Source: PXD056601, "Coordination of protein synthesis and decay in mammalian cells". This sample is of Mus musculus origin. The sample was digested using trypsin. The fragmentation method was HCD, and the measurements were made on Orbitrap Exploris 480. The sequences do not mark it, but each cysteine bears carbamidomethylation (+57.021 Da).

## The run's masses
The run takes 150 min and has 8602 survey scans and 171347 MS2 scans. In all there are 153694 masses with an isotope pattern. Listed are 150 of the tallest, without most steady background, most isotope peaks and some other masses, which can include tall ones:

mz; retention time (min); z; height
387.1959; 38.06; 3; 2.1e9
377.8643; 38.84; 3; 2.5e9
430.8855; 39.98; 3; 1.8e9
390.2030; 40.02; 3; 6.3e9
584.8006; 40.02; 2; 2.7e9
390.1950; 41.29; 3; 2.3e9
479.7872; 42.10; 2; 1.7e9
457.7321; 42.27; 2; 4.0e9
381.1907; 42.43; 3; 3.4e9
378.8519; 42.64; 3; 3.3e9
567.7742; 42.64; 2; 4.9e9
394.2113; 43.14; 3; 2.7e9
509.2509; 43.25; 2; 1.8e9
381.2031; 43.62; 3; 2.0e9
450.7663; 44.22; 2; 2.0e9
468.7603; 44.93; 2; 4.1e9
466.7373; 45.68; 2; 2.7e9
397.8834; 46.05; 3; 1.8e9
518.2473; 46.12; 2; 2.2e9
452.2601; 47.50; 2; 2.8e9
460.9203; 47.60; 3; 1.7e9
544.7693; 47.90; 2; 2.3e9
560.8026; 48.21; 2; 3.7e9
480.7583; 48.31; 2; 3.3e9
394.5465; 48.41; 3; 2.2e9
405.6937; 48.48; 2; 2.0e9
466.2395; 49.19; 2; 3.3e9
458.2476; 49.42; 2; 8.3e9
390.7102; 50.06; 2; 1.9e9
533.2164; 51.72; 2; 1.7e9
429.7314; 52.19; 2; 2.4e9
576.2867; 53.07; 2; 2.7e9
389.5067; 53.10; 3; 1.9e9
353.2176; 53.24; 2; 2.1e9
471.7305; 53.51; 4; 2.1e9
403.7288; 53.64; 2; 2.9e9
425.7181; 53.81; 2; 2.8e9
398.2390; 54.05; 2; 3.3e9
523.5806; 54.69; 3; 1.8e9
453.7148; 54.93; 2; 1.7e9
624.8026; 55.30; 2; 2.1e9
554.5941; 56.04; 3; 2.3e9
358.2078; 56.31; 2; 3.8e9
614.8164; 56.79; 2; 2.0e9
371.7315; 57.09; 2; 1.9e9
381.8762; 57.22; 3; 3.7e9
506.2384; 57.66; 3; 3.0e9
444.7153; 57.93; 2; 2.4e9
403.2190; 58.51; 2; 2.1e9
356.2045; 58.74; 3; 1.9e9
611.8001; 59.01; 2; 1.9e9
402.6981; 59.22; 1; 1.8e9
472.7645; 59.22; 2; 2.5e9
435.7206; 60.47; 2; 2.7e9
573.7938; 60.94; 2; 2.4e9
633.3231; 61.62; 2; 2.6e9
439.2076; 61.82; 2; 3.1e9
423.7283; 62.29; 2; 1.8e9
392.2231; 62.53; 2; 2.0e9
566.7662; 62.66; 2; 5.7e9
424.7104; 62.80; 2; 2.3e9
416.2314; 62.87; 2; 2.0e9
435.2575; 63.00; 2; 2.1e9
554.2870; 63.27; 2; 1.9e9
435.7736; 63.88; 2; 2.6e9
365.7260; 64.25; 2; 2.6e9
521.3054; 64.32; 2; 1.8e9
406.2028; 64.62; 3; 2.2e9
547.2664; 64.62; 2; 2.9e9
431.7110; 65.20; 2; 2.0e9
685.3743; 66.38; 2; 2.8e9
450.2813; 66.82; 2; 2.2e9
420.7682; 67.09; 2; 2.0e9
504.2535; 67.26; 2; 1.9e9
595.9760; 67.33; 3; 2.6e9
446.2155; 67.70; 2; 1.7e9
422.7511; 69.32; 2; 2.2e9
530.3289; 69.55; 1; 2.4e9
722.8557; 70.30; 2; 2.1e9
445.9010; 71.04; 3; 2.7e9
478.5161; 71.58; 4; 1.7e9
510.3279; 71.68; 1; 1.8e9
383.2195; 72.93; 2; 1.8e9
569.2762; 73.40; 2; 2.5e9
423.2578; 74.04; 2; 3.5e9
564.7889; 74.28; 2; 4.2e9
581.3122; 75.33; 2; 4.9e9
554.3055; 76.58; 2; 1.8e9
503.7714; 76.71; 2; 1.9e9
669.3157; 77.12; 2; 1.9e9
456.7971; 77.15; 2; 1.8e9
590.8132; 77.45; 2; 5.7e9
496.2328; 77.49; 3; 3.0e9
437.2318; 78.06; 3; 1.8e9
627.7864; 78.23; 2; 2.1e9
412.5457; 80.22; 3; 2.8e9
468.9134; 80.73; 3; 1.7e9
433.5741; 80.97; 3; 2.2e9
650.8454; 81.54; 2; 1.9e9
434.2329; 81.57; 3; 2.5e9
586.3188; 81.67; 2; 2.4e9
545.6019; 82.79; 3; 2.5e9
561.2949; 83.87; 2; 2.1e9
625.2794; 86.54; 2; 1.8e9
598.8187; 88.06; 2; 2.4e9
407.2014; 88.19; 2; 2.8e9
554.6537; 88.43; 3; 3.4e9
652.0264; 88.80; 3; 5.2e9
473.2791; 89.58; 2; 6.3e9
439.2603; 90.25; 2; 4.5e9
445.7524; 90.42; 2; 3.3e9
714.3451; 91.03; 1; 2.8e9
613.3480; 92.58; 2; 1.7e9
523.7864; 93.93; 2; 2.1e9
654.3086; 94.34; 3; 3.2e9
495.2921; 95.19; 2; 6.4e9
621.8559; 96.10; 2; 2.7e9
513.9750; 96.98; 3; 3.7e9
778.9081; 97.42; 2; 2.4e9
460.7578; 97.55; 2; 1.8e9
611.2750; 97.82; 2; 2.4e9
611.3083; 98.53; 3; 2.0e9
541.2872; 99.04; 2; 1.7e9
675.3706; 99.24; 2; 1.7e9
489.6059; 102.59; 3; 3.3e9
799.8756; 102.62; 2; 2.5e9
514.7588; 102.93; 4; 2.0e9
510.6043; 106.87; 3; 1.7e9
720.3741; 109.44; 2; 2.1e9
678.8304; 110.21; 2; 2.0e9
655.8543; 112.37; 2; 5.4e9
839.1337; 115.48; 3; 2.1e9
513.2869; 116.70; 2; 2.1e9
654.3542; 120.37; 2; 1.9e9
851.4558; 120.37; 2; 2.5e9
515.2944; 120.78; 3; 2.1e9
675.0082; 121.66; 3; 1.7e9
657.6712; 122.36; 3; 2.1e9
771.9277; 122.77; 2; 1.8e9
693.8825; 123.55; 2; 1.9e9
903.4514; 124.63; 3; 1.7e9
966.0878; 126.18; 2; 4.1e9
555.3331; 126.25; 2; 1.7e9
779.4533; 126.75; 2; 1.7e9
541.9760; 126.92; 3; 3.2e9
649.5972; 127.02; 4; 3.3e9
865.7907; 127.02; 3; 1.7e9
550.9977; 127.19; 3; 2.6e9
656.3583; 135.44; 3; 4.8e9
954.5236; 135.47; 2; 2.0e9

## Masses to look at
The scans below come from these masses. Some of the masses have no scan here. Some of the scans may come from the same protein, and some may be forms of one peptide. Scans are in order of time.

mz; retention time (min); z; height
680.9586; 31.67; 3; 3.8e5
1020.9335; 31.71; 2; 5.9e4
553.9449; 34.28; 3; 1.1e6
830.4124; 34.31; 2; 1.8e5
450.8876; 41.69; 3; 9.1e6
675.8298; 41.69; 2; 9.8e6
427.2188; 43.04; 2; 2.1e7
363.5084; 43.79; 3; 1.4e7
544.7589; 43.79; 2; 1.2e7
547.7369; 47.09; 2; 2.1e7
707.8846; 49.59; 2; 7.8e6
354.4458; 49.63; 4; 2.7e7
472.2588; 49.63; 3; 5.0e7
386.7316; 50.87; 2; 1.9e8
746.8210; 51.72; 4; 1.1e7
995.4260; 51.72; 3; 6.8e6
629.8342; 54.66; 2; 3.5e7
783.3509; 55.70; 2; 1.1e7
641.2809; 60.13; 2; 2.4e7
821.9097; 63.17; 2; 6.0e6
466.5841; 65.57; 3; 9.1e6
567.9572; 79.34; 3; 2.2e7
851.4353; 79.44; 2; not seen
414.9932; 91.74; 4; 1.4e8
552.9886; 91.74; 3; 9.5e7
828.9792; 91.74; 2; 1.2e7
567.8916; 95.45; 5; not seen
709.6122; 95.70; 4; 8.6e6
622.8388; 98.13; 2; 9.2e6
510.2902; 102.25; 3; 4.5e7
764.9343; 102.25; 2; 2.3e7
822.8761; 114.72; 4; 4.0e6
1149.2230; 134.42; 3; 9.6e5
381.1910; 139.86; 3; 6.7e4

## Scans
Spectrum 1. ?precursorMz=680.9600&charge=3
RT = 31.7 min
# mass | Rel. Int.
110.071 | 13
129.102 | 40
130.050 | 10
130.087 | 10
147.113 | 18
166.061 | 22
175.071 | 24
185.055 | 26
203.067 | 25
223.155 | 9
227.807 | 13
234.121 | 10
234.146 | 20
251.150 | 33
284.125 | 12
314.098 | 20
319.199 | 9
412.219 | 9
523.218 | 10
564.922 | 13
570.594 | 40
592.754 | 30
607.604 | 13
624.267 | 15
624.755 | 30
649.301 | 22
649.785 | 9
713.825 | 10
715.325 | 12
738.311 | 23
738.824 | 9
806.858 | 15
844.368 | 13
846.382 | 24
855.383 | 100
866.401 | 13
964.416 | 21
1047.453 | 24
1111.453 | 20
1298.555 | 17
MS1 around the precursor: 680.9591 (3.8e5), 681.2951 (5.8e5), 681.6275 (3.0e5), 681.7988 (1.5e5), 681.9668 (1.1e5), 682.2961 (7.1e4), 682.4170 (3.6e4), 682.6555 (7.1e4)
Peak annotations: y1-18 (129.102), y1-17 (130.087), y1 (147.113), a2 (175.071), b2-18 (185.055), b2 (203.067), y2 (234.146), internal-EPG (284.125), b3-18 (314.098), internal-PGEK (412.219), y4 (523.218), y15^3+ (570.594), y5 (624.267), y11^2+ (649.785), y12^2+ (713.825), y6 (738.311), y14^2+ (806.858), y15-18^2+ (846.382), y15^2+ (855.383), y7 (866.401), y11 (1298.555)
Interpretation: DSEPGEKSSEEKNTCESK
Match probability: 0.99
Protein: Swi5-dependent recombination DNA repair protein 1 homolog (Sfr1, Q8BP27)

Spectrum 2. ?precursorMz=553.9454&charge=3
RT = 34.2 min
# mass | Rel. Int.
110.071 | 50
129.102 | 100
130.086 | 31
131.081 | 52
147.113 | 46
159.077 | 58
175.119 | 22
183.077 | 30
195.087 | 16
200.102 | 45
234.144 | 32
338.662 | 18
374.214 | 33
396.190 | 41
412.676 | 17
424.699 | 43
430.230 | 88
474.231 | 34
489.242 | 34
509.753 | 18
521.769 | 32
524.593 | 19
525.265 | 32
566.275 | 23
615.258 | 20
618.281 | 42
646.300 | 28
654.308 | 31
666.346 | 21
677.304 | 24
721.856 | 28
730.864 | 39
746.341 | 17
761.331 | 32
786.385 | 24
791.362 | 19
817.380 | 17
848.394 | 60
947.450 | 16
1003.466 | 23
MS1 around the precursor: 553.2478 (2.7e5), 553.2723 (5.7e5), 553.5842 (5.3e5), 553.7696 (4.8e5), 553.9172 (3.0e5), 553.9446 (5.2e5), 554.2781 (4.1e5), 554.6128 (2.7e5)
Peak annotations: y1-18 (129.102), y1-17 (130.086), y1 (147.113), b2-17 (183.077), b2 (200.102), y4 (430.230), y6 (646.300), y12^2+ (666.346), y13-18^2+ (721.856), y13^2+ (730.864), y7 (761.331), y14-17^2+ (786.385), y9 (1003.466)
Interpretation: AQESLKNKDSEPGEK
Match probability: 0.99
Protein: Swi5-dependent recombination DNA repair protein 1 homolog (Sfr1, Q8BP27)
Probably co-isolated: QSVNHQM[+15.9949]AQEDAQR [z=3] - y1 (175.119), y3 (374.214), y4 (489.242), y5 (618.281), y6 (746.341), y7 (817.380)

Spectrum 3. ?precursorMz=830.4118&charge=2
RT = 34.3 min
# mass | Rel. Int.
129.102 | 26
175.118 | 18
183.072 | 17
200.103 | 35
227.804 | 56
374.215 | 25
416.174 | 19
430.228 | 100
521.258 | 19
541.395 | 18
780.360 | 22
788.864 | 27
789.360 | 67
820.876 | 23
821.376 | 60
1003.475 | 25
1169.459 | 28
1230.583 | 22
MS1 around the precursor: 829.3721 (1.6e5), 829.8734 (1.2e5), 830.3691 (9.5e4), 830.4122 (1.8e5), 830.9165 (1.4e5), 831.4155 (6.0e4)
Same neutral mass as scan 2, at another charge and at about the same time. Recurring here: scan 2's b2, y4 and y9.
Peak annotations: y1-18 (129.102), b2 (200.103), b4 (416.174), y4 (430.228), y9 (1003.475), b11 (1230.583)
Interpretation: AQESLKNKDSEPGEK
Match probability: 0.90
Protein: Swi5-dependent recombination DNA repair protein 1 homolog (Sfr1, Q8BP27)

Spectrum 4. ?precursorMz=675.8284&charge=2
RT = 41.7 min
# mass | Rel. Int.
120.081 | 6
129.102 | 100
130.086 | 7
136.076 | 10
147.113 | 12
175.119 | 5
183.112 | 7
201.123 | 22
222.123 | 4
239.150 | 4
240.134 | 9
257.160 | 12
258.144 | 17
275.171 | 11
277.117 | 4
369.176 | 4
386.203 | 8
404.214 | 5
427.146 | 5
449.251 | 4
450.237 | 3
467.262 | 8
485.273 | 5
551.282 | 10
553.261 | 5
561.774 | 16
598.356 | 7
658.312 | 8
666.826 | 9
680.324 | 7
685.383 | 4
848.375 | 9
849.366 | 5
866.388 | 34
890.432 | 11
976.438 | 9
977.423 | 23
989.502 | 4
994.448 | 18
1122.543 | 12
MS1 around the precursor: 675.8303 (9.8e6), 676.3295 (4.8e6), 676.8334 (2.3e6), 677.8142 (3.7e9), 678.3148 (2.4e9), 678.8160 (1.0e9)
Peak annotations: imm(F) (120.081), y1-18 (129.102), y1-17 (130.086), y1 (147.113), a2 (201.123), y2-18 (257.160), y2-17 (258.144), y2 (275.171), internal-EF (277.117), y3-18 (386.203), y3 (404.214), b4-18 (467.262), b4 (485.273), y4 (551.282), y9-17^2+ (553.261), y9^2+ (561.774), precursor-18^2+ (666.826), y5 (680.324), y7-18 (848.375), y7-17 (849.366), y7 (866.388), y8-18 (976.438), y8-17 (977.423), y8 (994.448), y9 (1122.543)
Interpretation: EVKQGEEFEQK
Match probability: 0.99
Protein: Adenylate kinase isoenzyme 1 (Ak1, Q9R0Y5)

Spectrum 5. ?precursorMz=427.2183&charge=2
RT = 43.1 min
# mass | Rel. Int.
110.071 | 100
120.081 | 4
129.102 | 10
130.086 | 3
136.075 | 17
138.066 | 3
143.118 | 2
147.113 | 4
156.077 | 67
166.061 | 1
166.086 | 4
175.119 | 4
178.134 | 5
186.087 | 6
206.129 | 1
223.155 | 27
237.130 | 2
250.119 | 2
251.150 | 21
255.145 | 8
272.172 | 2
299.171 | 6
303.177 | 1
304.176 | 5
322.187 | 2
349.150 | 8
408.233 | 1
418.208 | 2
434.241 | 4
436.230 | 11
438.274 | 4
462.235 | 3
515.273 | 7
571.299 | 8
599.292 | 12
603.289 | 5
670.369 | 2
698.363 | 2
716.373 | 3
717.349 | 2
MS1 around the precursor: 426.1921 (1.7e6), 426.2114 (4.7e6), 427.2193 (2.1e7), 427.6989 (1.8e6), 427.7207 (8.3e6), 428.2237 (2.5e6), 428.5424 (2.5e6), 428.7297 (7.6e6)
Peak annotations: imm(H) (110.071), imm(Y) (136.075), y1-18 (138.066), y1 (156.077), internal-AN (186.087), a2 (223.155), b2 (251.150), y2 (255.145), internal-LAN (299.171), b3-18 (304.176), b3 (322.187), internal-ANY (349.150), a4 (408.233), y3 (418.208), b4 (436.230), internal-LANY (462.235), a5 (571.299), b5 (599.292), y5 (603.289), a6 (670.369), b6 (698.363), y6 (716.373)
Interpretation: HLANYVH
Match probability: 0.99
Protein: Alpha-galactosidase A (Gla, P51569)

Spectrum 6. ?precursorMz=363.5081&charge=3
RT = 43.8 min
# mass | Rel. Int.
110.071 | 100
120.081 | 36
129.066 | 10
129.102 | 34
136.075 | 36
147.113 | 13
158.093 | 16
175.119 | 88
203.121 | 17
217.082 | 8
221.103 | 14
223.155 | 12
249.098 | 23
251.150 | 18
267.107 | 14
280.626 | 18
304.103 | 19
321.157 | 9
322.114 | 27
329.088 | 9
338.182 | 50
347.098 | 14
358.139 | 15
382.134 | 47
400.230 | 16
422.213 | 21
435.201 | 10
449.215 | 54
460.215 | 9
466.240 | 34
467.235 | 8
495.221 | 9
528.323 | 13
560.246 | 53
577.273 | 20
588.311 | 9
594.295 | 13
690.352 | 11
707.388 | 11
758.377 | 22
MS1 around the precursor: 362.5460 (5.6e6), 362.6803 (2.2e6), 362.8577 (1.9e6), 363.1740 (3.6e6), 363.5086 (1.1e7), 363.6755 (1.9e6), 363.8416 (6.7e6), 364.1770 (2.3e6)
Peak annotations: imm(H) (110.071), imm(Y) (136.075), y1-17 (158.093), y1 (175.119), a2 (217.082), internal-HL-28 (223.155), internal-EH-18 (249.098), internal-HL (251.150), internal-EH (267.107), y2-17 (321.157), y2 (338.182), b3 (382.134), y3-17 (449.215), y3 (466.240), b4 (495.221), y4-17 (577.273), y4 (594.295), y5-17 (690.352), y5 (707.388)
Interpretation: DEHLQQYR
Match probability: 0.99
Protein: FK506-binding protein 15 (Fkbp15, Q6P9Q6)

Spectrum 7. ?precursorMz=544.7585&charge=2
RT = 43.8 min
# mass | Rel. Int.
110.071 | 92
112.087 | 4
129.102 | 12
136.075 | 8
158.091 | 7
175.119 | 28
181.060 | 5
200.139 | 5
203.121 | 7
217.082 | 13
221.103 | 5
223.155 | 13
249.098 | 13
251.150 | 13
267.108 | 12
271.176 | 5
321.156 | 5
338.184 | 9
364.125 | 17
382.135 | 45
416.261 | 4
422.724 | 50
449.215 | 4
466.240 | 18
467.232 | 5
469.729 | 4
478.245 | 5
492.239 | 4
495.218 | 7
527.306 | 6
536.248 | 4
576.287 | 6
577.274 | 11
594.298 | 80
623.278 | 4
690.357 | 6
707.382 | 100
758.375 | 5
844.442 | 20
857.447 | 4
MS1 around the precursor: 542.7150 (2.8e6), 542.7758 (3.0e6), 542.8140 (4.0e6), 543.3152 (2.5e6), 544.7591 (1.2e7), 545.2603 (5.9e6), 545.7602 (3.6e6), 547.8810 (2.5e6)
The same neutral mass as scan 6, in a different charge state and at about the same time. The peaks in common include scan 6's b3, b4, y1, y2, y3, y4 and y5.
Peak annotations: imm(H) (110.071), imm(R-17) (112.087), imm(Y) (136.075), y1-17 (158.091), y1 (175.119), a2 (217.082), internal-HL-28 (223.155), internal-EH-18 (249.098), internal-HL (251.150), internal-EH (267.108), y2-17 (321.156), y2 (338.184), b3-18 (364.125), b3 (382.135), y6^2+ (422.724), y3-17 (449.215), y3 (466.240), y7-18^2+ (478.245), b4 (495.218), precursor-17^2+ (536.248), y4-18 (576.287), y4-17 (577.274), y4 (594.298), b5 (623.278), y5-17 (690.357), y5 (707.382), y6 (844.442)
Interpretation: DEHLQQYR
Match probability: 0.99
Protein: FK506-binding protein 15 (Fkbp15, Q6P9Q6)

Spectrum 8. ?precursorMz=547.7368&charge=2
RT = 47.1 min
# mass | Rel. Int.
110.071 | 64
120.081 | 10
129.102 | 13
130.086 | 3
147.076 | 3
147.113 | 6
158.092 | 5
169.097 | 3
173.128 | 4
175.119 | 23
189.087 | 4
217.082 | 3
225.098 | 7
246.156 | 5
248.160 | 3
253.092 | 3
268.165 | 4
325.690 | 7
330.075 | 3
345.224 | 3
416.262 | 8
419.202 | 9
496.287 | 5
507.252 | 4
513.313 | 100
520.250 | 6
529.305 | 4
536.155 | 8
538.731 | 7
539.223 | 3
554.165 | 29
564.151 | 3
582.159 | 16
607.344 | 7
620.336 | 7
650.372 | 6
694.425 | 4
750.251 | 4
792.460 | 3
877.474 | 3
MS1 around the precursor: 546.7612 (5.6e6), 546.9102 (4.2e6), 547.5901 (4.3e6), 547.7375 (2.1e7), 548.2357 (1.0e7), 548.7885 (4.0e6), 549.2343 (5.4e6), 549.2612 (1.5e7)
Peak annotations: y1-17 (158.092), y1 (175.119), y2 (246.156), y3 (345.224), y4 (416.262), precursor-18^2+ (538.731), precursor-17^2+ (539.223), b6 (750.251)
Interpretation: CETCQAVAR
Match probability: 0.90
Protein: Zinc finger protein 882 (Zfp882, D3Z7G7)

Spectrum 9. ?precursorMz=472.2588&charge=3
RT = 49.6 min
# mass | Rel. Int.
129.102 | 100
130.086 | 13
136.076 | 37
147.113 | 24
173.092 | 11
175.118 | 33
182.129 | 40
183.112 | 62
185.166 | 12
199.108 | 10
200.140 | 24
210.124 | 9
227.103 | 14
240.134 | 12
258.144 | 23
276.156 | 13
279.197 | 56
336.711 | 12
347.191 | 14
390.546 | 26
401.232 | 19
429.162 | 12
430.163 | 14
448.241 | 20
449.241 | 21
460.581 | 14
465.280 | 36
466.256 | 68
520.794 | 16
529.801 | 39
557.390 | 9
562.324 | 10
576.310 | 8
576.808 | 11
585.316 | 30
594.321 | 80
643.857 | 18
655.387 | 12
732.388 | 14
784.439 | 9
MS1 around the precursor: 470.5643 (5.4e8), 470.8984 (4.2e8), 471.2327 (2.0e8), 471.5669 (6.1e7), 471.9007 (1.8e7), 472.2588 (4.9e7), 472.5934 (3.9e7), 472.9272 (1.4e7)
Peak annotations: y1 (175.118), a2 (200.140), b2-18 (210.124), internal-EK-18 (240.134), internal-EK (258.144), y4^2+ (279.197), y5^2+ (336.711), y6^2+ (401.232), y7^2+ (465.280), precursor-18^3+ (466.256), y8-18^2+ (520.794), y8^2+ (529.801), y4 (557.390), y9-18^2+ (585.316), y9^2+ (594.321), y10^2+ (643.857), y5-17 (655.387)
Interpretation: QVEEKEDLLRR
Match probability: 0.99
Protein: Swi5-dependent recombination DNA repair protein 1 homolog (Sfr1, Q8BP27)

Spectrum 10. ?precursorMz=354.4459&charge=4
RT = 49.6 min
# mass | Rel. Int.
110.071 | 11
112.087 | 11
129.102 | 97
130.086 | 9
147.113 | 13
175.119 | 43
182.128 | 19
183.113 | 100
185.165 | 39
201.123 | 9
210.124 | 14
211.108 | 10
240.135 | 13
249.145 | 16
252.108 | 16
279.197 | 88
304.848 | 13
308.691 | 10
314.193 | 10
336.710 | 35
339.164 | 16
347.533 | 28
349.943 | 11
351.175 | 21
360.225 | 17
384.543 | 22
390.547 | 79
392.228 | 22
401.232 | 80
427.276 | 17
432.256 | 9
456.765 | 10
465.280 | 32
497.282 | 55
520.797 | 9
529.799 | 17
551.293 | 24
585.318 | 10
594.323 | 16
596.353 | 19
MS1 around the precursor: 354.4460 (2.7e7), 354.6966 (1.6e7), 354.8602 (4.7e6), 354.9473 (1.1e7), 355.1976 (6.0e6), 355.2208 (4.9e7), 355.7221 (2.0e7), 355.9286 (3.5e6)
Same neutral mass as scan 9, at another charge and at about the same time. Shared peaks include that scan's y1, y4^2+, y5^2+, y6^2+, y7^2+, y8^2+ and y9^2+.
Peak annotations: imm(R-17) (112.087), y1 (175.119), b2-18 (210.124), b2-17 (211.108), y4^2+ (279.197), y2-17 (314.193), y5^2+ (336.710), b3-18 (339.164), precursor-18^4+ (349.943), y6-18^2+ (392.228), y6^2+ (401.232), y3-17 (427.276), y7-17^2+ (456.765), y7^2+ (465.280), y8-18^2+ (520.797), y8^2+ (529.799), y9-18^2+ (585.318), y9^2+ (594.323)
Interpretation: QVEEKEDLLRR
Match probability: 0.99
Protein: Swi5-dependent recombination DNA repair protein 1 homolog (Sfr1, Q8BP27)

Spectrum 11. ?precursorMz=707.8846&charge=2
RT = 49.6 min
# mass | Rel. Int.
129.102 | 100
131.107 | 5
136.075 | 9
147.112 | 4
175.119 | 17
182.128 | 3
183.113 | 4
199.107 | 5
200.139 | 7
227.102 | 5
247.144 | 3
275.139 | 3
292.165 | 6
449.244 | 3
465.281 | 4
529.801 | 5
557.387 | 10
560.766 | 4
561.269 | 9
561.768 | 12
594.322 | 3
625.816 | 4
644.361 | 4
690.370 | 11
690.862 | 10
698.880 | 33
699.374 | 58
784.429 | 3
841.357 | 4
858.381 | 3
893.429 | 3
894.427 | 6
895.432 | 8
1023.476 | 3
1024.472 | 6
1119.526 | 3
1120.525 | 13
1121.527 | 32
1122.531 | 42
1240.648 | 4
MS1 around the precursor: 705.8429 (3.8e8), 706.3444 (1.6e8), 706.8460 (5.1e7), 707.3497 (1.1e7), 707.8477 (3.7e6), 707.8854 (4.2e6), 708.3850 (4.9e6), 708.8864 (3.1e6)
Same neutral mass as scan 9, at another charge and at about the same time. Shared peaks include scan 9's y1, y4, y7^2+, y8^2+ and y9^2+.
Peak annotations: y1 (175.119), a2 (200.139), y7^2+ (465.281), y8^2+ (529.801), y4 (557.387), y9^2+ (594.322), precursor-18^2+ (698.880), precursor-17^2+ (699.374), y6-17 (784.429), b7-17 (841.357), b7 (858.381), b10 (1240.648)
Interpretation: QVEEKEDLLRR
Match probability: 0.99
Protein: Swi5-dependent recombination DNA repair protein 1 homolog (Sfr1, Q8BP27)

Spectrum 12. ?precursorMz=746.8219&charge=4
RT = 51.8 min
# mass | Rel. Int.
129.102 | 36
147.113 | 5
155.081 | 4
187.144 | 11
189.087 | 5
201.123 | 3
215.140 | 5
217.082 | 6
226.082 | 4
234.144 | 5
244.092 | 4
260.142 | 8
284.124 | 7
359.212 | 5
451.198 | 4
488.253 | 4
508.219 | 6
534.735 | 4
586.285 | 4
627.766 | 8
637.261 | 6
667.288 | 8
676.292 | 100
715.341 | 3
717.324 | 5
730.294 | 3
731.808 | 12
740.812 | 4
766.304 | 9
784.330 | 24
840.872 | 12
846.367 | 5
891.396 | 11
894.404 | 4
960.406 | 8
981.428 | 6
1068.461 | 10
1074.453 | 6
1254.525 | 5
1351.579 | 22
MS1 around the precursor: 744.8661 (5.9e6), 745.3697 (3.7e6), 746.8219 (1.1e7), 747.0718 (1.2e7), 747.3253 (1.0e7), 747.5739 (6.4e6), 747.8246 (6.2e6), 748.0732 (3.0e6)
Peak annotations: y1-18 (129.102), y1 (147.113), internal-PG (155.081), internal-TL-28 (187.144), internal-SE-28 (189.087), internal-LS (201.123), internal-TL (215.140), internal-SE (217.082), internal-EN-18 (226.082), y2 (234.144), internal-EN (244.092), b2 (260.142), internal-EPG (284.124), b3 (359.212), y12^3+ (451.198), b4 (488.253), y4 (508.219), y9^2+ (534.735), internal-PGESSK (586.285), y11^2+ (627.766), y5 (637.261), y12-18^2+ (667.288), y12^2+ (676.292), b6 (717.324), y13-18^2+ (731.808), y13^2+ (740.812), y6 (766.304), y14^2+ (784.330), y15^2+ (840.872), b7 (846.367), y16^2+ (891.396), y7 (894.404), b8 (960.406), y8 (981.428), y9 (1068.461), b9 (1074.453), y11 (1254.525), y12 (1351.579)
Interpretation: MKVENDENNETLSEPGESSKEENCSK
Match probability: 0.99
Protein: Swi5-dependent recombination DNA repair protein 1 homolog (Sfr1, Q8BP27)

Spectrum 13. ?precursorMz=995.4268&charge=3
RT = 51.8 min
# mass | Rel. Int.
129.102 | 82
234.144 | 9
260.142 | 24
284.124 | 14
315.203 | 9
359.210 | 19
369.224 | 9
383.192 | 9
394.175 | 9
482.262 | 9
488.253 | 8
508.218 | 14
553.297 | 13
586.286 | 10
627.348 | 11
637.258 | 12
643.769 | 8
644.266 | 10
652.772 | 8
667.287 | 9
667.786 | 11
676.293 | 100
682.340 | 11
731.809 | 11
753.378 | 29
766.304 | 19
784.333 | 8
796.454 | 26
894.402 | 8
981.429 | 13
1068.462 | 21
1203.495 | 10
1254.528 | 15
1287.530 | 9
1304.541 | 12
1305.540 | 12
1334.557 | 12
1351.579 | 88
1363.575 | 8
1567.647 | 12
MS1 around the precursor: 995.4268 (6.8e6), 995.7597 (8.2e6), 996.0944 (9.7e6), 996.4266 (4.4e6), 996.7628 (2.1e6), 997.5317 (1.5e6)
Same neutral mass as scan 12, in a different charge state and at about the same time. The peaks in common include scan 12's y6, y7, y8, y9, y11, y12, y12^2+ and y14^2+.
Peak annotations: y1-18 (129.102), y2 (234.144), b2 (260.142), internal-EPG (284.124), b3 (359.210), y3 (394.175), b4 (488.253), y4 (508.218), internal-PGESSK (586.286), y5 (637.258), b11-18^2+ (643.769), b11-17^2+ (644.266), b11^2+ (652.772), y12-18^2+ (667.287), y12-17^2+ (667.786), y12^2+ (676.293), y13-18^2+ (731.809), y6 (766.304), y14^2+ (784.333), y7 (894.402), y8 (981.429), y9 (1068.462), b10 (1203.495), y11 (1254.528), b11 (1304.541), b11 isotope (1305.540), y12-17 (1334.557), y12 (1351.579), y14 (1567.647)
Interpretation: MKVENDENNETLSEPGESSKEENCSK
Match probability: 0.99
Protein: Swi5-dependent recombination DNA repair protein 1 homolog (Sfr1, Q8BP27)

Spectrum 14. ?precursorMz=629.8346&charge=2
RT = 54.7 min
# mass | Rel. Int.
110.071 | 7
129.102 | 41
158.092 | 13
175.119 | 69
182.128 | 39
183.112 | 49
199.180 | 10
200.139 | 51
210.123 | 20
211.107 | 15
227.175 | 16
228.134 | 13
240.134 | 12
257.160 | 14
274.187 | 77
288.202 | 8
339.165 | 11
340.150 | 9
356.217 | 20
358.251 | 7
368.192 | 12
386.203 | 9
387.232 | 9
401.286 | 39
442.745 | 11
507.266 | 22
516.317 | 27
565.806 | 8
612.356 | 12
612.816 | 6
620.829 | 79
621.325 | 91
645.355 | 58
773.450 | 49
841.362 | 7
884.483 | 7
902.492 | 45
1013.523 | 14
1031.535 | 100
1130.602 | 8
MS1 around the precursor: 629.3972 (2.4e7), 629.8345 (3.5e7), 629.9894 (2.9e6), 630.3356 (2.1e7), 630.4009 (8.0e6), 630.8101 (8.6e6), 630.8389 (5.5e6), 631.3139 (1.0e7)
Against scan 9, the neutral mass is about 156.10 Da lighter. Recurring here: scan 9's y1. Shifted by that mass, divided by the ion's charge: that scan's y4 to 401.286 (y3 here), y7^2+ to 387.232 (y6^2+ here), y10^2+ to 565.806 (y9^2+ here).
Peak annotations: y1-17 (158.092), y1 (175.119), internal-LL-28 (199.180), a2 (200.139), b2-18 (210.123), b2-17 (211.107), internal-LL (227.175), b2 (228.134), y2 (288.202), b3-18 (339.165), b3-17 (340.150), y6^2+ (387.232), y3 (401.286), y7-18^2+ (442.745), y8-18^2+ (507.266), y4 (516.317), y9^2+ (565.806), precursor-18^2+ (620.829), precursor-17^2+ (621.325), y5 (645.355), y6 (773.450), b7-17 (841.362), y7-18 (884.483), y7 (902.492), y8-18 (1013.523), y8 (1031.535), y9 (1130.602)
Interpretation: QVEEKEDLLR
Match probability: 0.99
Protein: Swi5-dependent recombination DNA repair protein 1 homolog (Sfr1, Q8BP27)

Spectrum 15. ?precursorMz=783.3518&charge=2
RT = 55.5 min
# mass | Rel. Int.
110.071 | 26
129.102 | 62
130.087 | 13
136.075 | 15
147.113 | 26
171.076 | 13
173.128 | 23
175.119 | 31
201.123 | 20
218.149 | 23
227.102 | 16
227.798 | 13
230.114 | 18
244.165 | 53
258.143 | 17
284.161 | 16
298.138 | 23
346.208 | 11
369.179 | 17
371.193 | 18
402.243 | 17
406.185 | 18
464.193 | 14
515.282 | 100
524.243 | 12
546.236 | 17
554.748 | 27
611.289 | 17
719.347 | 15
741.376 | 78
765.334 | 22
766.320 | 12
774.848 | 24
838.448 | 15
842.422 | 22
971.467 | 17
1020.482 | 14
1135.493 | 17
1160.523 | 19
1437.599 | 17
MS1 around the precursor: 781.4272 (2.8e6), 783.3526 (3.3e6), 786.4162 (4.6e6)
Peak annotations: y1 (175.119), y3 (402.243), b5 (546.236), precursor-17^2+ (774.848), y8 (1020.482), y9 (1135.493), y12 (1437.599)
Interpretation: KGNMDETCIDQVR
Match probability: 0.90
Protein: Lysine-rich nucleolar protein 1 (Knop1, Q9Z2Q2)

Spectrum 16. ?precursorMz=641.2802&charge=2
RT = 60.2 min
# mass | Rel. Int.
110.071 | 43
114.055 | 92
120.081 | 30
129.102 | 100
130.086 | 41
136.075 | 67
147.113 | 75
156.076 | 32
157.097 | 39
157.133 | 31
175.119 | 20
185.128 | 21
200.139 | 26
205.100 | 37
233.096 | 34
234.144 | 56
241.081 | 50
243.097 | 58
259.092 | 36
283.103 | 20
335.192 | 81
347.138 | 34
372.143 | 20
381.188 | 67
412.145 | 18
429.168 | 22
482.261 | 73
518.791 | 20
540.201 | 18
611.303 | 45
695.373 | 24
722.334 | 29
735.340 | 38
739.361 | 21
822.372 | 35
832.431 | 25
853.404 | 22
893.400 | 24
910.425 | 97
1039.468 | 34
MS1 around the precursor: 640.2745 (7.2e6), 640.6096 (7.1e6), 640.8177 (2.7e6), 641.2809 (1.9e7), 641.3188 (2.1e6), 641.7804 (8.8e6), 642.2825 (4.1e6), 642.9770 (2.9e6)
Peak annotations: b1 (114.055), imm(F) (120.081), y1-18 (129.102), y1-17 (130.086), y1 (147.113), y2 (234.144), internal-EE-18 (241.081), b2 (243.097), internal-EE (259.092), y3 (335.192), b3 (372.143), y4 (482.261), y5 (611.303), y6-17 (722.334), y6 (739.361), y7 (853.404), y8-17 (893.400), y8 (910.425), y9 (1039.468)
Interpretation: [+42.0106]-AEEGNQEFTSK
Match probability: 0.99
Protein: Swi5-dependent recombination DNA repair protein 1 homolog (Sfr1, Q8BP27)

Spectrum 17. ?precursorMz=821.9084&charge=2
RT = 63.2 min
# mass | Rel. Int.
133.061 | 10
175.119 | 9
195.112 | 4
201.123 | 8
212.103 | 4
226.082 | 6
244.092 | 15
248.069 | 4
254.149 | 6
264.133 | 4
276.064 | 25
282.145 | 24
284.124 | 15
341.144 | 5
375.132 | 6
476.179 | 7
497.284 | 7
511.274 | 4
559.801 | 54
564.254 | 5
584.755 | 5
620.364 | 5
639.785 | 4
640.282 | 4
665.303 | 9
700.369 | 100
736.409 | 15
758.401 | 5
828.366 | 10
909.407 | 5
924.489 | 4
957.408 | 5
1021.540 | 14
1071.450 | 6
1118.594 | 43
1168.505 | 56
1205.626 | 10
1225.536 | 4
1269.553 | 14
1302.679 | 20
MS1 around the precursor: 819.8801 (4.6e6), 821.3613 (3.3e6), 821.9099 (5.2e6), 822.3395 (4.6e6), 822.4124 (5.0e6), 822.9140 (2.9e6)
Peak annotations: y1 (175.119), internal-PP (195.112), internal-NP (212.103), b2-18 (226.082), b2 (244.092), internal-PPS-18 (264.133), internal-PPS (282.145), b3 (341.144), y4 (497.284), y10^2+ (511.274), y11^2+ (559.801), y14^2+ (700.369), y7 (736.409), y9 (924.489), y10 (1021.540), y11 (1118.594), y12 (1205.626), y13 (1302.679)
Interpretation: ENPPSPPTSPAAPQPR
Match probability: 0.99
Protein: Swi5-dependent recombination DNA repair protein 1 homolog (Sfr1, Q8BP27)
Probably co-isolated: DCVTPNEYTAACSR [z=2] - b2 (276.064), b3 (375.132), b4 (476.179), y5 (564.254), y6 (665.303), y7 (828.366), y8 (957.408), y9 (1071.450), y10 (1168.505), y11 (1269.553)

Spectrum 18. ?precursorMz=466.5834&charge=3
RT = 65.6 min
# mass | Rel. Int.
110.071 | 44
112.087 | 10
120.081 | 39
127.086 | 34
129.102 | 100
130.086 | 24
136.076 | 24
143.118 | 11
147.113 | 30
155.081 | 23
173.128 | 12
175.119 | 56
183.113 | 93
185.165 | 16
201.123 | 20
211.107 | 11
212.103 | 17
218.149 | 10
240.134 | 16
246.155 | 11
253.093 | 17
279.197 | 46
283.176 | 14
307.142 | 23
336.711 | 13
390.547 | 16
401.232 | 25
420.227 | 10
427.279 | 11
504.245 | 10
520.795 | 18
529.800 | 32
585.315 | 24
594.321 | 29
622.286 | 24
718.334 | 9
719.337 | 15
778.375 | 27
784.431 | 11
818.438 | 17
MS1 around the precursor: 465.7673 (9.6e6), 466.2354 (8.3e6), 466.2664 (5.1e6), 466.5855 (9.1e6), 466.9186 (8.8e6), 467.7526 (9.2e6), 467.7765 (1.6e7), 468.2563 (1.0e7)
Relative to scan 10, this peptide measures about 17.03 Da lighter. Shared peaks include scan 10's y1, y4^2+, y5^2+, y6^2+, y8^2+ and y9^2+.
Peak annotations: imm(R-17) (112.087), y1 (175.119), a2 (183.113), b2 (211.107), y4^2+ (279.197), y5^2+ (336.711), y6^2+ (401.232), y3-17 (427.279), y8-18^2+ (520.795), y8^2+ (529.800), y9-18^2+ (585.315), y9^2+ (594.321), y6-17 (784.431)
Interpretation: [-17.0265]-QVEEKEDLLRR
Match probability: 0.99
Protein: Swi5-dependent recombination DNA repair protein 1 homolog (Sfr1, Q8BP27)

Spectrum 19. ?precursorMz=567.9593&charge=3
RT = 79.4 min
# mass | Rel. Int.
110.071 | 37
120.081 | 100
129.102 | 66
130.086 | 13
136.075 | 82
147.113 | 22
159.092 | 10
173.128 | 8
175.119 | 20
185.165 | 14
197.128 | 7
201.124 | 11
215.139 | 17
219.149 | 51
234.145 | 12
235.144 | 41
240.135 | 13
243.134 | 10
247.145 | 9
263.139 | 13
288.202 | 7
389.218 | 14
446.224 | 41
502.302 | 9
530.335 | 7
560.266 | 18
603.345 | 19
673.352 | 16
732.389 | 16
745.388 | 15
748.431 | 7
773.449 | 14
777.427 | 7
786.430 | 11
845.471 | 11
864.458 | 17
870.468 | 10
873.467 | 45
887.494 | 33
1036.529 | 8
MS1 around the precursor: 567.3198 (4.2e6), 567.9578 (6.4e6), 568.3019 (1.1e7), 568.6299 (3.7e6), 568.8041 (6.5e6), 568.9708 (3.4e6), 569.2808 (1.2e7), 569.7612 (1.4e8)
Peak annotations: y1 (175.119), a2 (215.139), b2 (243.134), y4 (530.335), y6 (732.389), y7 (845.471)
Interpretation: IEEQNDKISDLIER
Match probability: 0.90
Protein: FK506-binding protein 15 (Fkbp15, Q6P9Q6)

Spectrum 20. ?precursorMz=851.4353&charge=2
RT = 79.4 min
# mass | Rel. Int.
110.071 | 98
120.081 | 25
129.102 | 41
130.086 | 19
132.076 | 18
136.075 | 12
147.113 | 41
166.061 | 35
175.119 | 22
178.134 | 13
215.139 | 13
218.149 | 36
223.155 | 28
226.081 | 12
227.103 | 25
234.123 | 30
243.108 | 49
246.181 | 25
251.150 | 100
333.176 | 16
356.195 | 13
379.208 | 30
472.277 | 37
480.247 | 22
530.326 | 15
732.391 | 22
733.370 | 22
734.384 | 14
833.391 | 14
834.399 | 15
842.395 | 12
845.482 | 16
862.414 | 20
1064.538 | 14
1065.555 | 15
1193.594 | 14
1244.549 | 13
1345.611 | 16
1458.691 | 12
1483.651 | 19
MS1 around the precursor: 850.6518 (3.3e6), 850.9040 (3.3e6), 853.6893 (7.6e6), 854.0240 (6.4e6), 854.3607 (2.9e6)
The same neutral mass as scan 19, in a different charge state and at about the same time. The peaks in common include scan 19's y1, y4, y6 and y7.
Peak annotations: y1 (175.119), a2 (215.139), y4 (530.326), y6 (732.391), y7 (845.482)
Interpretation: IEEQNDKISDLIER
Match probability: 0.90
Protein: FK506-binding protein 15 (Fkbp15, Q6P9Q6)

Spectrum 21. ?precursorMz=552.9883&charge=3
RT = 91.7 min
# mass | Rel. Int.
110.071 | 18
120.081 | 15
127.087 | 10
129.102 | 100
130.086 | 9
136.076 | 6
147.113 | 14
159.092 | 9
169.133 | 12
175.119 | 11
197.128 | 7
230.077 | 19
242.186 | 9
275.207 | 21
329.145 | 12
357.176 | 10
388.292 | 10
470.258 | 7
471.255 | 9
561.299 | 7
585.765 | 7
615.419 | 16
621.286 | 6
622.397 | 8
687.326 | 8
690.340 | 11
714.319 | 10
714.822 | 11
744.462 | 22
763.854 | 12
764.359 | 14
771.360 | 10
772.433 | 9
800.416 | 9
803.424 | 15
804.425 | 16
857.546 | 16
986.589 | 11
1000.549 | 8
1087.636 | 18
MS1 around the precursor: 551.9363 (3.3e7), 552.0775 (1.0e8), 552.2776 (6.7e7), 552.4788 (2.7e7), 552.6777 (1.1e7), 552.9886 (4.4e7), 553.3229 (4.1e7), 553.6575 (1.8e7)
Peak annotations: y1-18 (129.102), y1-17 (130.086), y1 (147.113), b2 (242.186), y2 (275.207), internal-NDV (329.145), internal-LEN (357.176), y3 (388.292), internal-LENL (470.258), b4 (471.255), y5 (615.419), y6 (744.462), y13^2+ (772.433), b7 (800.416), y7 (857.546), y8 (986.589), y9 (1087.636)
Interpretation: IKNDVTELENLIKK
Match probability: 0.99
Protein: Swi5-dependent recombination DNA repair protein 1 homolog (Sfr1, Q8BP27)

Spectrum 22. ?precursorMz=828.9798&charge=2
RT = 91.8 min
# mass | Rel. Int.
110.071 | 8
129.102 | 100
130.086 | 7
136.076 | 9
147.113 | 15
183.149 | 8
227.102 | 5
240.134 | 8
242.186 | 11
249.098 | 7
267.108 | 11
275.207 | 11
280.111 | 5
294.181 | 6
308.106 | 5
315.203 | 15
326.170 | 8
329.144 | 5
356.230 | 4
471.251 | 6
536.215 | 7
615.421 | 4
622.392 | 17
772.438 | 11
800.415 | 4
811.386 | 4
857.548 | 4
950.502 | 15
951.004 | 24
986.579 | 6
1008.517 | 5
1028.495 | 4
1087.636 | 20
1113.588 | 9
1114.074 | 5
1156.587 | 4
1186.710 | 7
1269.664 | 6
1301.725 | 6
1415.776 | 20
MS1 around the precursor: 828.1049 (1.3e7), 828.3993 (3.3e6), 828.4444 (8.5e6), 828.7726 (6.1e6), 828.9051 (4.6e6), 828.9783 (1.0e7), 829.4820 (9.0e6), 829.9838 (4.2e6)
The same neutral mass as scan 21, at another charge and at about the same time. Recurring here: scan 21's b7, y1, y2, y5, y7, y8, y9 and y13^2+.
Peak annotations: y1-18 (129.102), y1-17 (130.086), y1 (147.113), b2 (242.186), y2 (275.207), internal-NDV (329.144), b3 (356.230), b4 (471.251), y5 (615.421), y13^2+ (772.438), b7 (800.415), y7 (857.548), y8 (986.579), y9 (1087.636), b10 (1156.587), y10 (1186.710), b11 (1269.664), y11 (1301.725), y12 (1415.776)
Interpretation: IKNDVTELENLIKK
Match probability: 0.99
Protein: Swi5-dependent recombination DNA repair protein 1 homolog (Sfr1, Q8BP27)

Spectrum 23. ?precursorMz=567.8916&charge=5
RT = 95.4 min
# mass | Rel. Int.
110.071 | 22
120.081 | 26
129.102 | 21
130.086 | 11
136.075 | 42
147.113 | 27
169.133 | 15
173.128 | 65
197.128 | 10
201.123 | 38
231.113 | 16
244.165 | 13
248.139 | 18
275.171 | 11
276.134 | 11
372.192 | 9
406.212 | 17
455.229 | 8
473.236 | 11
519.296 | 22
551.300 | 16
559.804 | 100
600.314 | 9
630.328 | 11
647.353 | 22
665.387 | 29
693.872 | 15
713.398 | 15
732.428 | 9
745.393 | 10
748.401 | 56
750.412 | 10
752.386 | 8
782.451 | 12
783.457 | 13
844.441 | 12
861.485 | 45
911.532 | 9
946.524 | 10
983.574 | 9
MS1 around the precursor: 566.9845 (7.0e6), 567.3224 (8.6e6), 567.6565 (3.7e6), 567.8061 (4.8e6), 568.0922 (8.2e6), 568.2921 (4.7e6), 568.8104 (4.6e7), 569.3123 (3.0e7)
Peak annotations: imm(H) (110.071), y1-18 (129.102), y1-17 (130.086), imm(Y) (136.075), y1 (147.113), a2 (201.123), y12^2+ (665.387), y8 (911.532)
Interpretation: VETVHCSACSVYIPALHSSVQLHLK
Match probability: 0.60
Protein: DBIRD complex subunit ZNF326 (Znf326, O88291), if the peptide is right
Probably co-isolated: QFLTQLMQK [z=2] - y2 (275.171), b2 (276.134), y3 (406.212), y4 (519.296), y5 (647.353), y6 (748.401), y7 (861.485)

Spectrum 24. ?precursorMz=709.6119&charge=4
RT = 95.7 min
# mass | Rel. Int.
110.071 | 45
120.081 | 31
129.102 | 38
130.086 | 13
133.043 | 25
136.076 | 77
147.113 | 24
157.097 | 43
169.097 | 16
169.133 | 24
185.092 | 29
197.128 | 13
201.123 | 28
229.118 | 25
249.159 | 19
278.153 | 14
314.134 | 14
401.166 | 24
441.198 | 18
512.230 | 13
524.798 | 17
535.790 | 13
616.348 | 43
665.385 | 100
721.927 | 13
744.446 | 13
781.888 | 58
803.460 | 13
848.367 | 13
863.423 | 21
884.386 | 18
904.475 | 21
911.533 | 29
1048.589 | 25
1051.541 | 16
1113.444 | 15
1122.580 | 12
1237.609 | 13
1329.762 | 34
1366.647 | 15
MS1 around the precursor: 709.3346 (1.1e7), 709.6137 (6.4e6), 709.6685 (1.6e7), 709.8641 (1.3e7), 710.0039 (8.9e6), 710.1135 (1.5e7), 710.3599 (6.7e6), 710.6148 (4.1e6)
Peak annotations: imm(H) (110.071), y1-18 (129.102), y1-17 (130.086), imm(C(cam)) (133.043), imm(Y) (136.076), y1 (147.113), internal-PA (169.097), a2 (201.123), b2 (229.118), y9^2+ (524.798), y12^2+ (665.385), y13^2+ (721.927), y14^2+ (803.460), b8 (884.386), y8 (911.533), y9 (1048.589), b10-18 (1113.444), y12 (1329.762)
Interpretation: VETVHCSACSVYIPALHSSVQLHLK
Match probability: 0.90
Protein: DBIRD complex subunit ZNF326 (Znf326, O88291)
Probably co-isolated: SPTDYPVEDAFCKPQLMK [z=3] - b2 (185.092), y2 (278.153), b4 (401.166), y5 (616.348), y6 (744.446), y7 (904.475), y8 (1051.541), y9 (1122.580), y10 (1237.609), y11 (1366.647)

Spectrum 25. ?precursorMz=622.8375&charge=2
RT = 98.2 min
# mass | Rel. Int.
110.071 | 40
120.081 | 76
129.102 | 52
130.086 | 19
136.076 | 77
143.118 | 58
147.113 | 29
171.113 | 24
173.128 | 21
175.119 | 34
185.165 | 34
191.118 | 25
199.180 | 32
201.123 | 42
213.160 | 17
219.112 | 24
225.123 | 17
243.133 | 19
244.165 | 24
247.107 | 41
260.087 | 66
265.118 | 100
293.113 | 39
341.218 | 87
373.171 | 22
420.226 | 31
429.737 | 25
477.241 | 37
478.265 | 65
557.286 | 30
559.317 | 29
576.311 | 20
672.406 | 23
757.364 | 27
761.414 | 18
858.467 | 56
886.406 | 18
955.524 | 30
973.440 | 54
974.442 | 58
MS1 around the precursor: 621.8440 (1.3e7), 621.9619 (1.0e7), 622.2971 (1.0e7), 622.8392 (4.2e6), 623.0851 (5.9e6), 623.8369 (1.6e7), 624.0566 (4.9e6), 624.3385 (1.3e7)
Peak annotations: imm(F) (120.081), y1 (175.119), a2 (191.118), b2 (219.112), y8^2+ (429.737), y9^2+ (478.265), y7 (761.414), y8 (858.467), y9 (955.524)
Interpretation: AFAPPSLDLASR
Match probability: 0.80
Protein: Spondin-2 (Spon2, Q8BMS2), if the peptide is right
Probably co-isolated: EYLLSGDISEAEHCLK [z=3] - y1 (147.113), b2 (293.113), y3 (420.226), y4 (557.286), y6 (757.364), y7 (886.406), y8 (973.440)

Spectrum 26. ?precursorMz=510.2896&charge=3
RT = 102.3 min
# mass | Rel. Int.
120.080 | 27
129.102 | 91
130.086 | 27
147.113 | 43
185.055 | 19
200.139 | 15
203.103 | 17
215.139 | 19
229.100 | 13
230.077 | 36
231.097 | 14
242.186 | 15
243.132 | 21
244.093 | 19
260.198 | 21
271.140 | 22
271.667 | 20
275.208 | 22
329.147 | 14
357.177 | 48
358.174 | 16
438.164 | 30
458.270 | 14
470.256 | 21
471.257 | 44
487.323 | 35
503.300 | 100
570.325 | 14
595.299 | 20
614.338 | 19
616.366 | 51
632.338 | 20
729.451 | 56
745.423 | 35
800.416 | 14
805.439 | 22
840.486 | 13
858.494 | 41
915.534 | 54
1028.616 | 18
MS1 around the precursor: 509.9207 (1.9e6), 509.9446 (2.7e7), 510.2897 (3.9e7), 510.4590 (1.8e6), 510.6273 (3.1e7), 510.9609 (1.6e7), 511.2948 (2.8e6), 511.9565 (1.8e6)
Relative to scan 21, the neutral mass is about 128.10 Da lighter. Shared peaks include scan 21's b2, b4, b7 and y1. Shifted by that mass: scan 21's y3 to 260.198 (y2 here), y5 to 487.323 (y4 here), y6 to 616.366 (y5 here), y7 to 729.451 (y6 here), y8 to 858.494 (y7 here).
Peak annotations: y1-18 (129.102), y1-17 (130.086), y1 (147.113), b2 (242.186), y2 (260.198), internal-NDV (329.147), internal-LEN (357.177), internal-KND (358.174), b4 (471.257), y4 (487.323), b5 (570.325), y5 (616.366), y6 (729.451), b7 (800.416), y7-18 (840.486), y7 (858.494)
Interpretation: IKNDVTELENLIK
Match probability: 0.99
Protein: Swi5-dependent recombination DNA repair protein 1 homolog (Sfr1, Q8BP27)
Probably co-isolated: DNNGVIGLLEPMKK [z=3] - b2 (230.077), y2 (275.208), y4 (503.300), y6 (745.423), y8 (915.534), y9 (1028.616)

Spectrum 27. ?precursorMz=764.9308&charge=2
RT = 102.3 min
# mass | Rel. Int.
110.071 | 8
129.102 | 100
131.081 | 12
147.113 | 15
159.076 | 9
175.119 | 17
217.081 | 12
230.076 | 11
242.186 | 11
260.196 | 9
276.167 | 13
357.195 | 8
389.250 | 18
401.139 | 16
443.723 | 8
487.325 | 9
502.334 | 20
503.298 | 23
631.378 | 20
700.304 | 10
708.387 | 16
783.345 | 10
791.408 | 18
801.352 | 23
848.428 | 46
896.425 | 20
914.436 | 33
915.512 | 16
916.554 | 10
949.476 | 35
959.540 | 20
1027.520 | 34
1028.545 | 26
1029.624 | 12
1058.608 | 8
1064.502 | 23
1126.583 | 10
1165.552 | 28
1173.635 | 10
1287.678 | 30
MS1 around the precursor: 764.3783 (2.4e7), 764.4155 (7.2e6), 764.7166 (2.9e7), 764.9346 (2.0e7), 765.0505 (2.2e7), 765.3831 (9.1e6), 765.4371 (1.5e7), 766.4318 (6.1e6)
Same neutral mass as scan 26, in a different charge state and at about the same time. The peaks in common include scan 26's b2, y1, y2 and y4.
Peak annotations: y1-18 (129.102), y1 (147.113), b2 (242.186), y2 (260.196), y4 (487.325), y12^2+ (708.387), y8 (959.540), y9 (1058.608), y10 (1173.635), y11 (1287.678)
Interpretation: IKNDVTELENLIK
Match probability: 0.99
Protein: Swi5-dependent recombination DNA repair protein 1 homolog (Sfr1, Q8BP27)
Probably co-isolated: SAQFEHTLLVTDTGCEILTR [z=3] - b2 (159.076), y1 (175.119), y2 (276.167), y3 (389.250), y4 (502.334), y5 (631.378), b6 (700.304), y6 (791.408), b7 (801.352), y7 (848.428), b8 (914.436), y8 (949.476), b9 (1027.520), y9 (1064.502), b10 (1126.583), y10 (1165.552)

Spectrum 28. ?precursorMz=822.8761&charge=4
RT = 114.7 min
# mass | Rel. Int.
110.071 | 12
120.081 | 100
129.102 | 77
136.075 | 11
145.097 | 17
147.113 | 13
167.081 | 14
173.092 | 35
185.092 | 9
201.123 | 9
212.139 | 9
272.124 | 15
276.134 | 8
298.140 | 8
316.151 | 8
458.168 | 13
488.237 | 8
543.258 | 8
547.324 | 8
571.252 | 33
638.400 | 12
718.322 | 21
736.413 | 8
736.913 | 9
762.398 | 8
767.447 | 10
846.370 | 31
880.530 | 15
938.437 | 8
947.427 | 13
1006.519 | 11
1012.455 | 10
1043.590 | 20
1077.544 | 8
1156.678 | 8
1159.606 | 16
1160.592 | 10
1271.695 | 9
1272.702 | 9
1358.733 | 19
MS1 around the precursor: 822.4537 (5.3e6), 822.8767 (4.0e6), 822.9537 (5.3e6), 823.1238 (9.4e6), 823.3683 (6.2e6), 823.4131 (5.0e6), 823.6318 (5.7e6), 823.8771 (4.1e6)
Peak annotations: no ion series assigned
Interpretation: no reliable match

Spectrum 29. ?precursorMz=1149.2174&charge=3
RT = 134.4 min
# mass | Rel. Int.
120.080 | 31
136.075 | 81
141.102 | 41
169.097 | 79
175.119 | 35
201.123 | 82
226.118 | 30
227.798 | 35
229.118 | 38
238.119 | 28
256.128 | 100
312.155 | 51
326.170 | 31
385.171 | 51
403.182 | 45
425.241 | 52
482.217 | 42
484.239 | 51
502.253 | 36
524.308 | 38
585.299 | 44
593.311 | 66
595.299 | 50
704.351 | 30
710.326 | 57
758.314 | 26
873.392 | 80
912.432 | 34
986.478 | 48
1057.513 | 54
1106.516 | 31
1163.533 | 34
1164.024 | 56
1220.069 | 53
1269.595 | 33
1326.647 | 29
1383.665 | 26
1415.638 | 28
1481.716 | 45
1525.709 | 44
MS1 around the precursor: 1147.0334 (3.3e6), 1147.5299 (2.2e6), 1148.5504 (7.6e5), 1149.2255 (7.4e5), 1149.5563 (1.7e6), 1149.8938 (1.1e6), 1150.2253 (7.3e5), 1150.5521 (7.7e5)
Peak annotations: imm(F) (120.080), imm(Y) (136.075), a2 (201.123), b2 (229.118), internal-PAS-18 (238.119), internal-PAS (256.128), internal-PVD (312.155), b3 (326.170), internal-PVDL (425.241), b5 (484.239), internal-PVDLV (524.308), y4 (593.311), y5-17 (704.351), y14^2+ (912.432), y17^2+ (1106.516), y18^2+ (1163.533), y18^2+ isotope (1164.024), y19^2+ (1220.069), y20^2+ (1269.595), y22^2+ (1383.665), y24^2+ (1481.716)
Interpretation: DLPASPVDLVINCLDCPENAFLRDQPWYK
Match probability: 0.90
Protein: Enhancer of mRNA-decapping protein 3 (Edc3, Q8K2D3)

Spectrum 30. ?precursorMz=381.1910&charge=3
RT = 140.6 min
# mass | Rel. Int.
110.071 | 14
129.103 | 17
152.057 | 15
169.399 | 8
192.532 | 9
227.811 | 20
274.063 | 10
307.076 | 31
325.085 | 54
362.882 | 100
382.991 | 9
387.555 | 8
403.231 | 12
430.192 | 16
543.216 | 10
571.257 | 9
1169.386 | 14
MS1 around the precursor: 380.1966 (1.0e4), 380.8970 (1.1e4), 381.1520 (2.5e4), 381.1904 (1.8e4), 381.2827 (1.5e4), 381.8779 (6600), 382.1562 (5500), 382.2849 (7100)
Peak annotations: imm(H) (110.071), y3 (403.231)
Interpretation: KSHQEELDR
Match probability: 0.60
Protein: FK506-binding protein 15 (Fkbp15, Q6P9Q6), if the peptide is right

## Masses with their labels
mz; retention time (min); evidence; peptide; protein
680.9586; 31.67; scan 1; DSEPGEKSSEEKNTCESK; Sfr1
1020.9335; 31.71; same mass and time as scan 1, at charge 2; DSEPGEKSSEEKNTCESK; Sfr1
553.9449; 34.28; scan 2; AQESLKNKDSEPGEK; Sfr1
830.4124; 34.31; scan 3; AQESLKNKDSEPGEK; Sfr1
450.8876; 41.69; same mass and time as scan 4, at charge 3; EVKQGEEFEQK; Ak1
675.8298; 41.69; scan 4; EVKQGEEFEQK; Ak1
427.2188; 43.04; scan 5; HLANYVH; Gla
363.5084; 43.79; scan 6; DEHLQQYR; Fkbp15
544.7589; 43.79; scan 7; DEHLQQYR; Fkbp15
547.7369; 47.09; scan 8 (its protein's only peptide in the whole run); CETCQAVAR; Zfp882 (rests on one peptide)
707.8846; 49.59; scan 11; QVEEKEDLLRR; Sfr1
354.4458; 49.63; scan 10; QVEEKEDLLRR; Sfr1
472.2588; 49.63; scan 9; QVEEKEDLLRR; Sfr1
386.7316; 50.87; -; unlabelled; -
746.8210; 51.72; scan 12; MKVENDENNETLSEPGESSKEENCSK; Sfr1
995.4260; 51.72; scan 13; MKVENDENNETLSEPGESSKEENCSK; Sfr1
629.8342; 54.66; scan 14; QVEEKEDLLR; Sfr1
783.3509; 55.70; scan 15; KGNMDETCIDQVR; Knop1
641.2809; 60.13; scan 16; [+42.0106]-AEEGNQEFTSK; Sfr1
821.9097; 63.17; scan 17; ENPPSPPTSPAAPQPR; Sfr1
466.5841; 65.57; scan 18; [-17.0265]-QVEEKEDLLRR; Sfr1
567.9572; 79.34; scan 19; IEEQNDKISDLIER; Fkbp15
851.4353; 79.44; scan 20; IEEQNDKISDLIER; Fkbp15
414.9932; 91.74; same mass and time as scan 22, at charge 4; IKNDVTELENLIKK; Sfr1
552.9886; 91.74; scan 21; IKNDVTELENLIKK; Sfr1
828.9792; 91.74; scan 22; IKNDVTELENLIKK; Sfr1
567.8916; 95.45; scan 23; VETVHCSACSVYIPALHSSVQLHLK (uncertain); Znf326, if the peptide is right
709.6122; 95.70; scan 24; VETVHCSACSVYIPALHSSVQLHLK; Znf326
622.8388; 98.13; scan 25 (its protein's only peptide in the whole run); AFAPPSLDLASR (uncertain); Spon2, if the peptide is right (rests on one peptide)
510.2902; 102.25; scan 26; IKNDVTELENLIK; Sfr1
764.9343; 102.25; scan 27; IKNDVTELENLIK; Sfr1
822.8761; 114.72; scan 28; unlabelled; -
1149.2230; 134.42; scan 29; DLPASPVDLVINCLDCPENAFLRDQPWYK; Edc3
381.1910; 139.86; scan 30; KSHQEELDR (uncertain); Fkbp15, if the peptide is right

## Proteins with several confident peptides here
- Scans 1, 2, 3, 9, 10, 11, 12, 13, 14, 16, 17, 18, 21, 22, 26 and 27: 9 peptides of Swi5-dependent recombination DNA repair protein 1 homolog (Sfr1, Q8BP27). These scans cover residues 2-12, 63-78, 151-202, 235-245 and 254-267 of its 319 residues.
- Scans 6, 7, 19 and 20: 2 peptides of FK506-binding protein 15 (Fkbp15, Q6P9Q6). These scans cover residues 586-599 and 816-823 of its 1216 residues. Scan 30 may belong here too.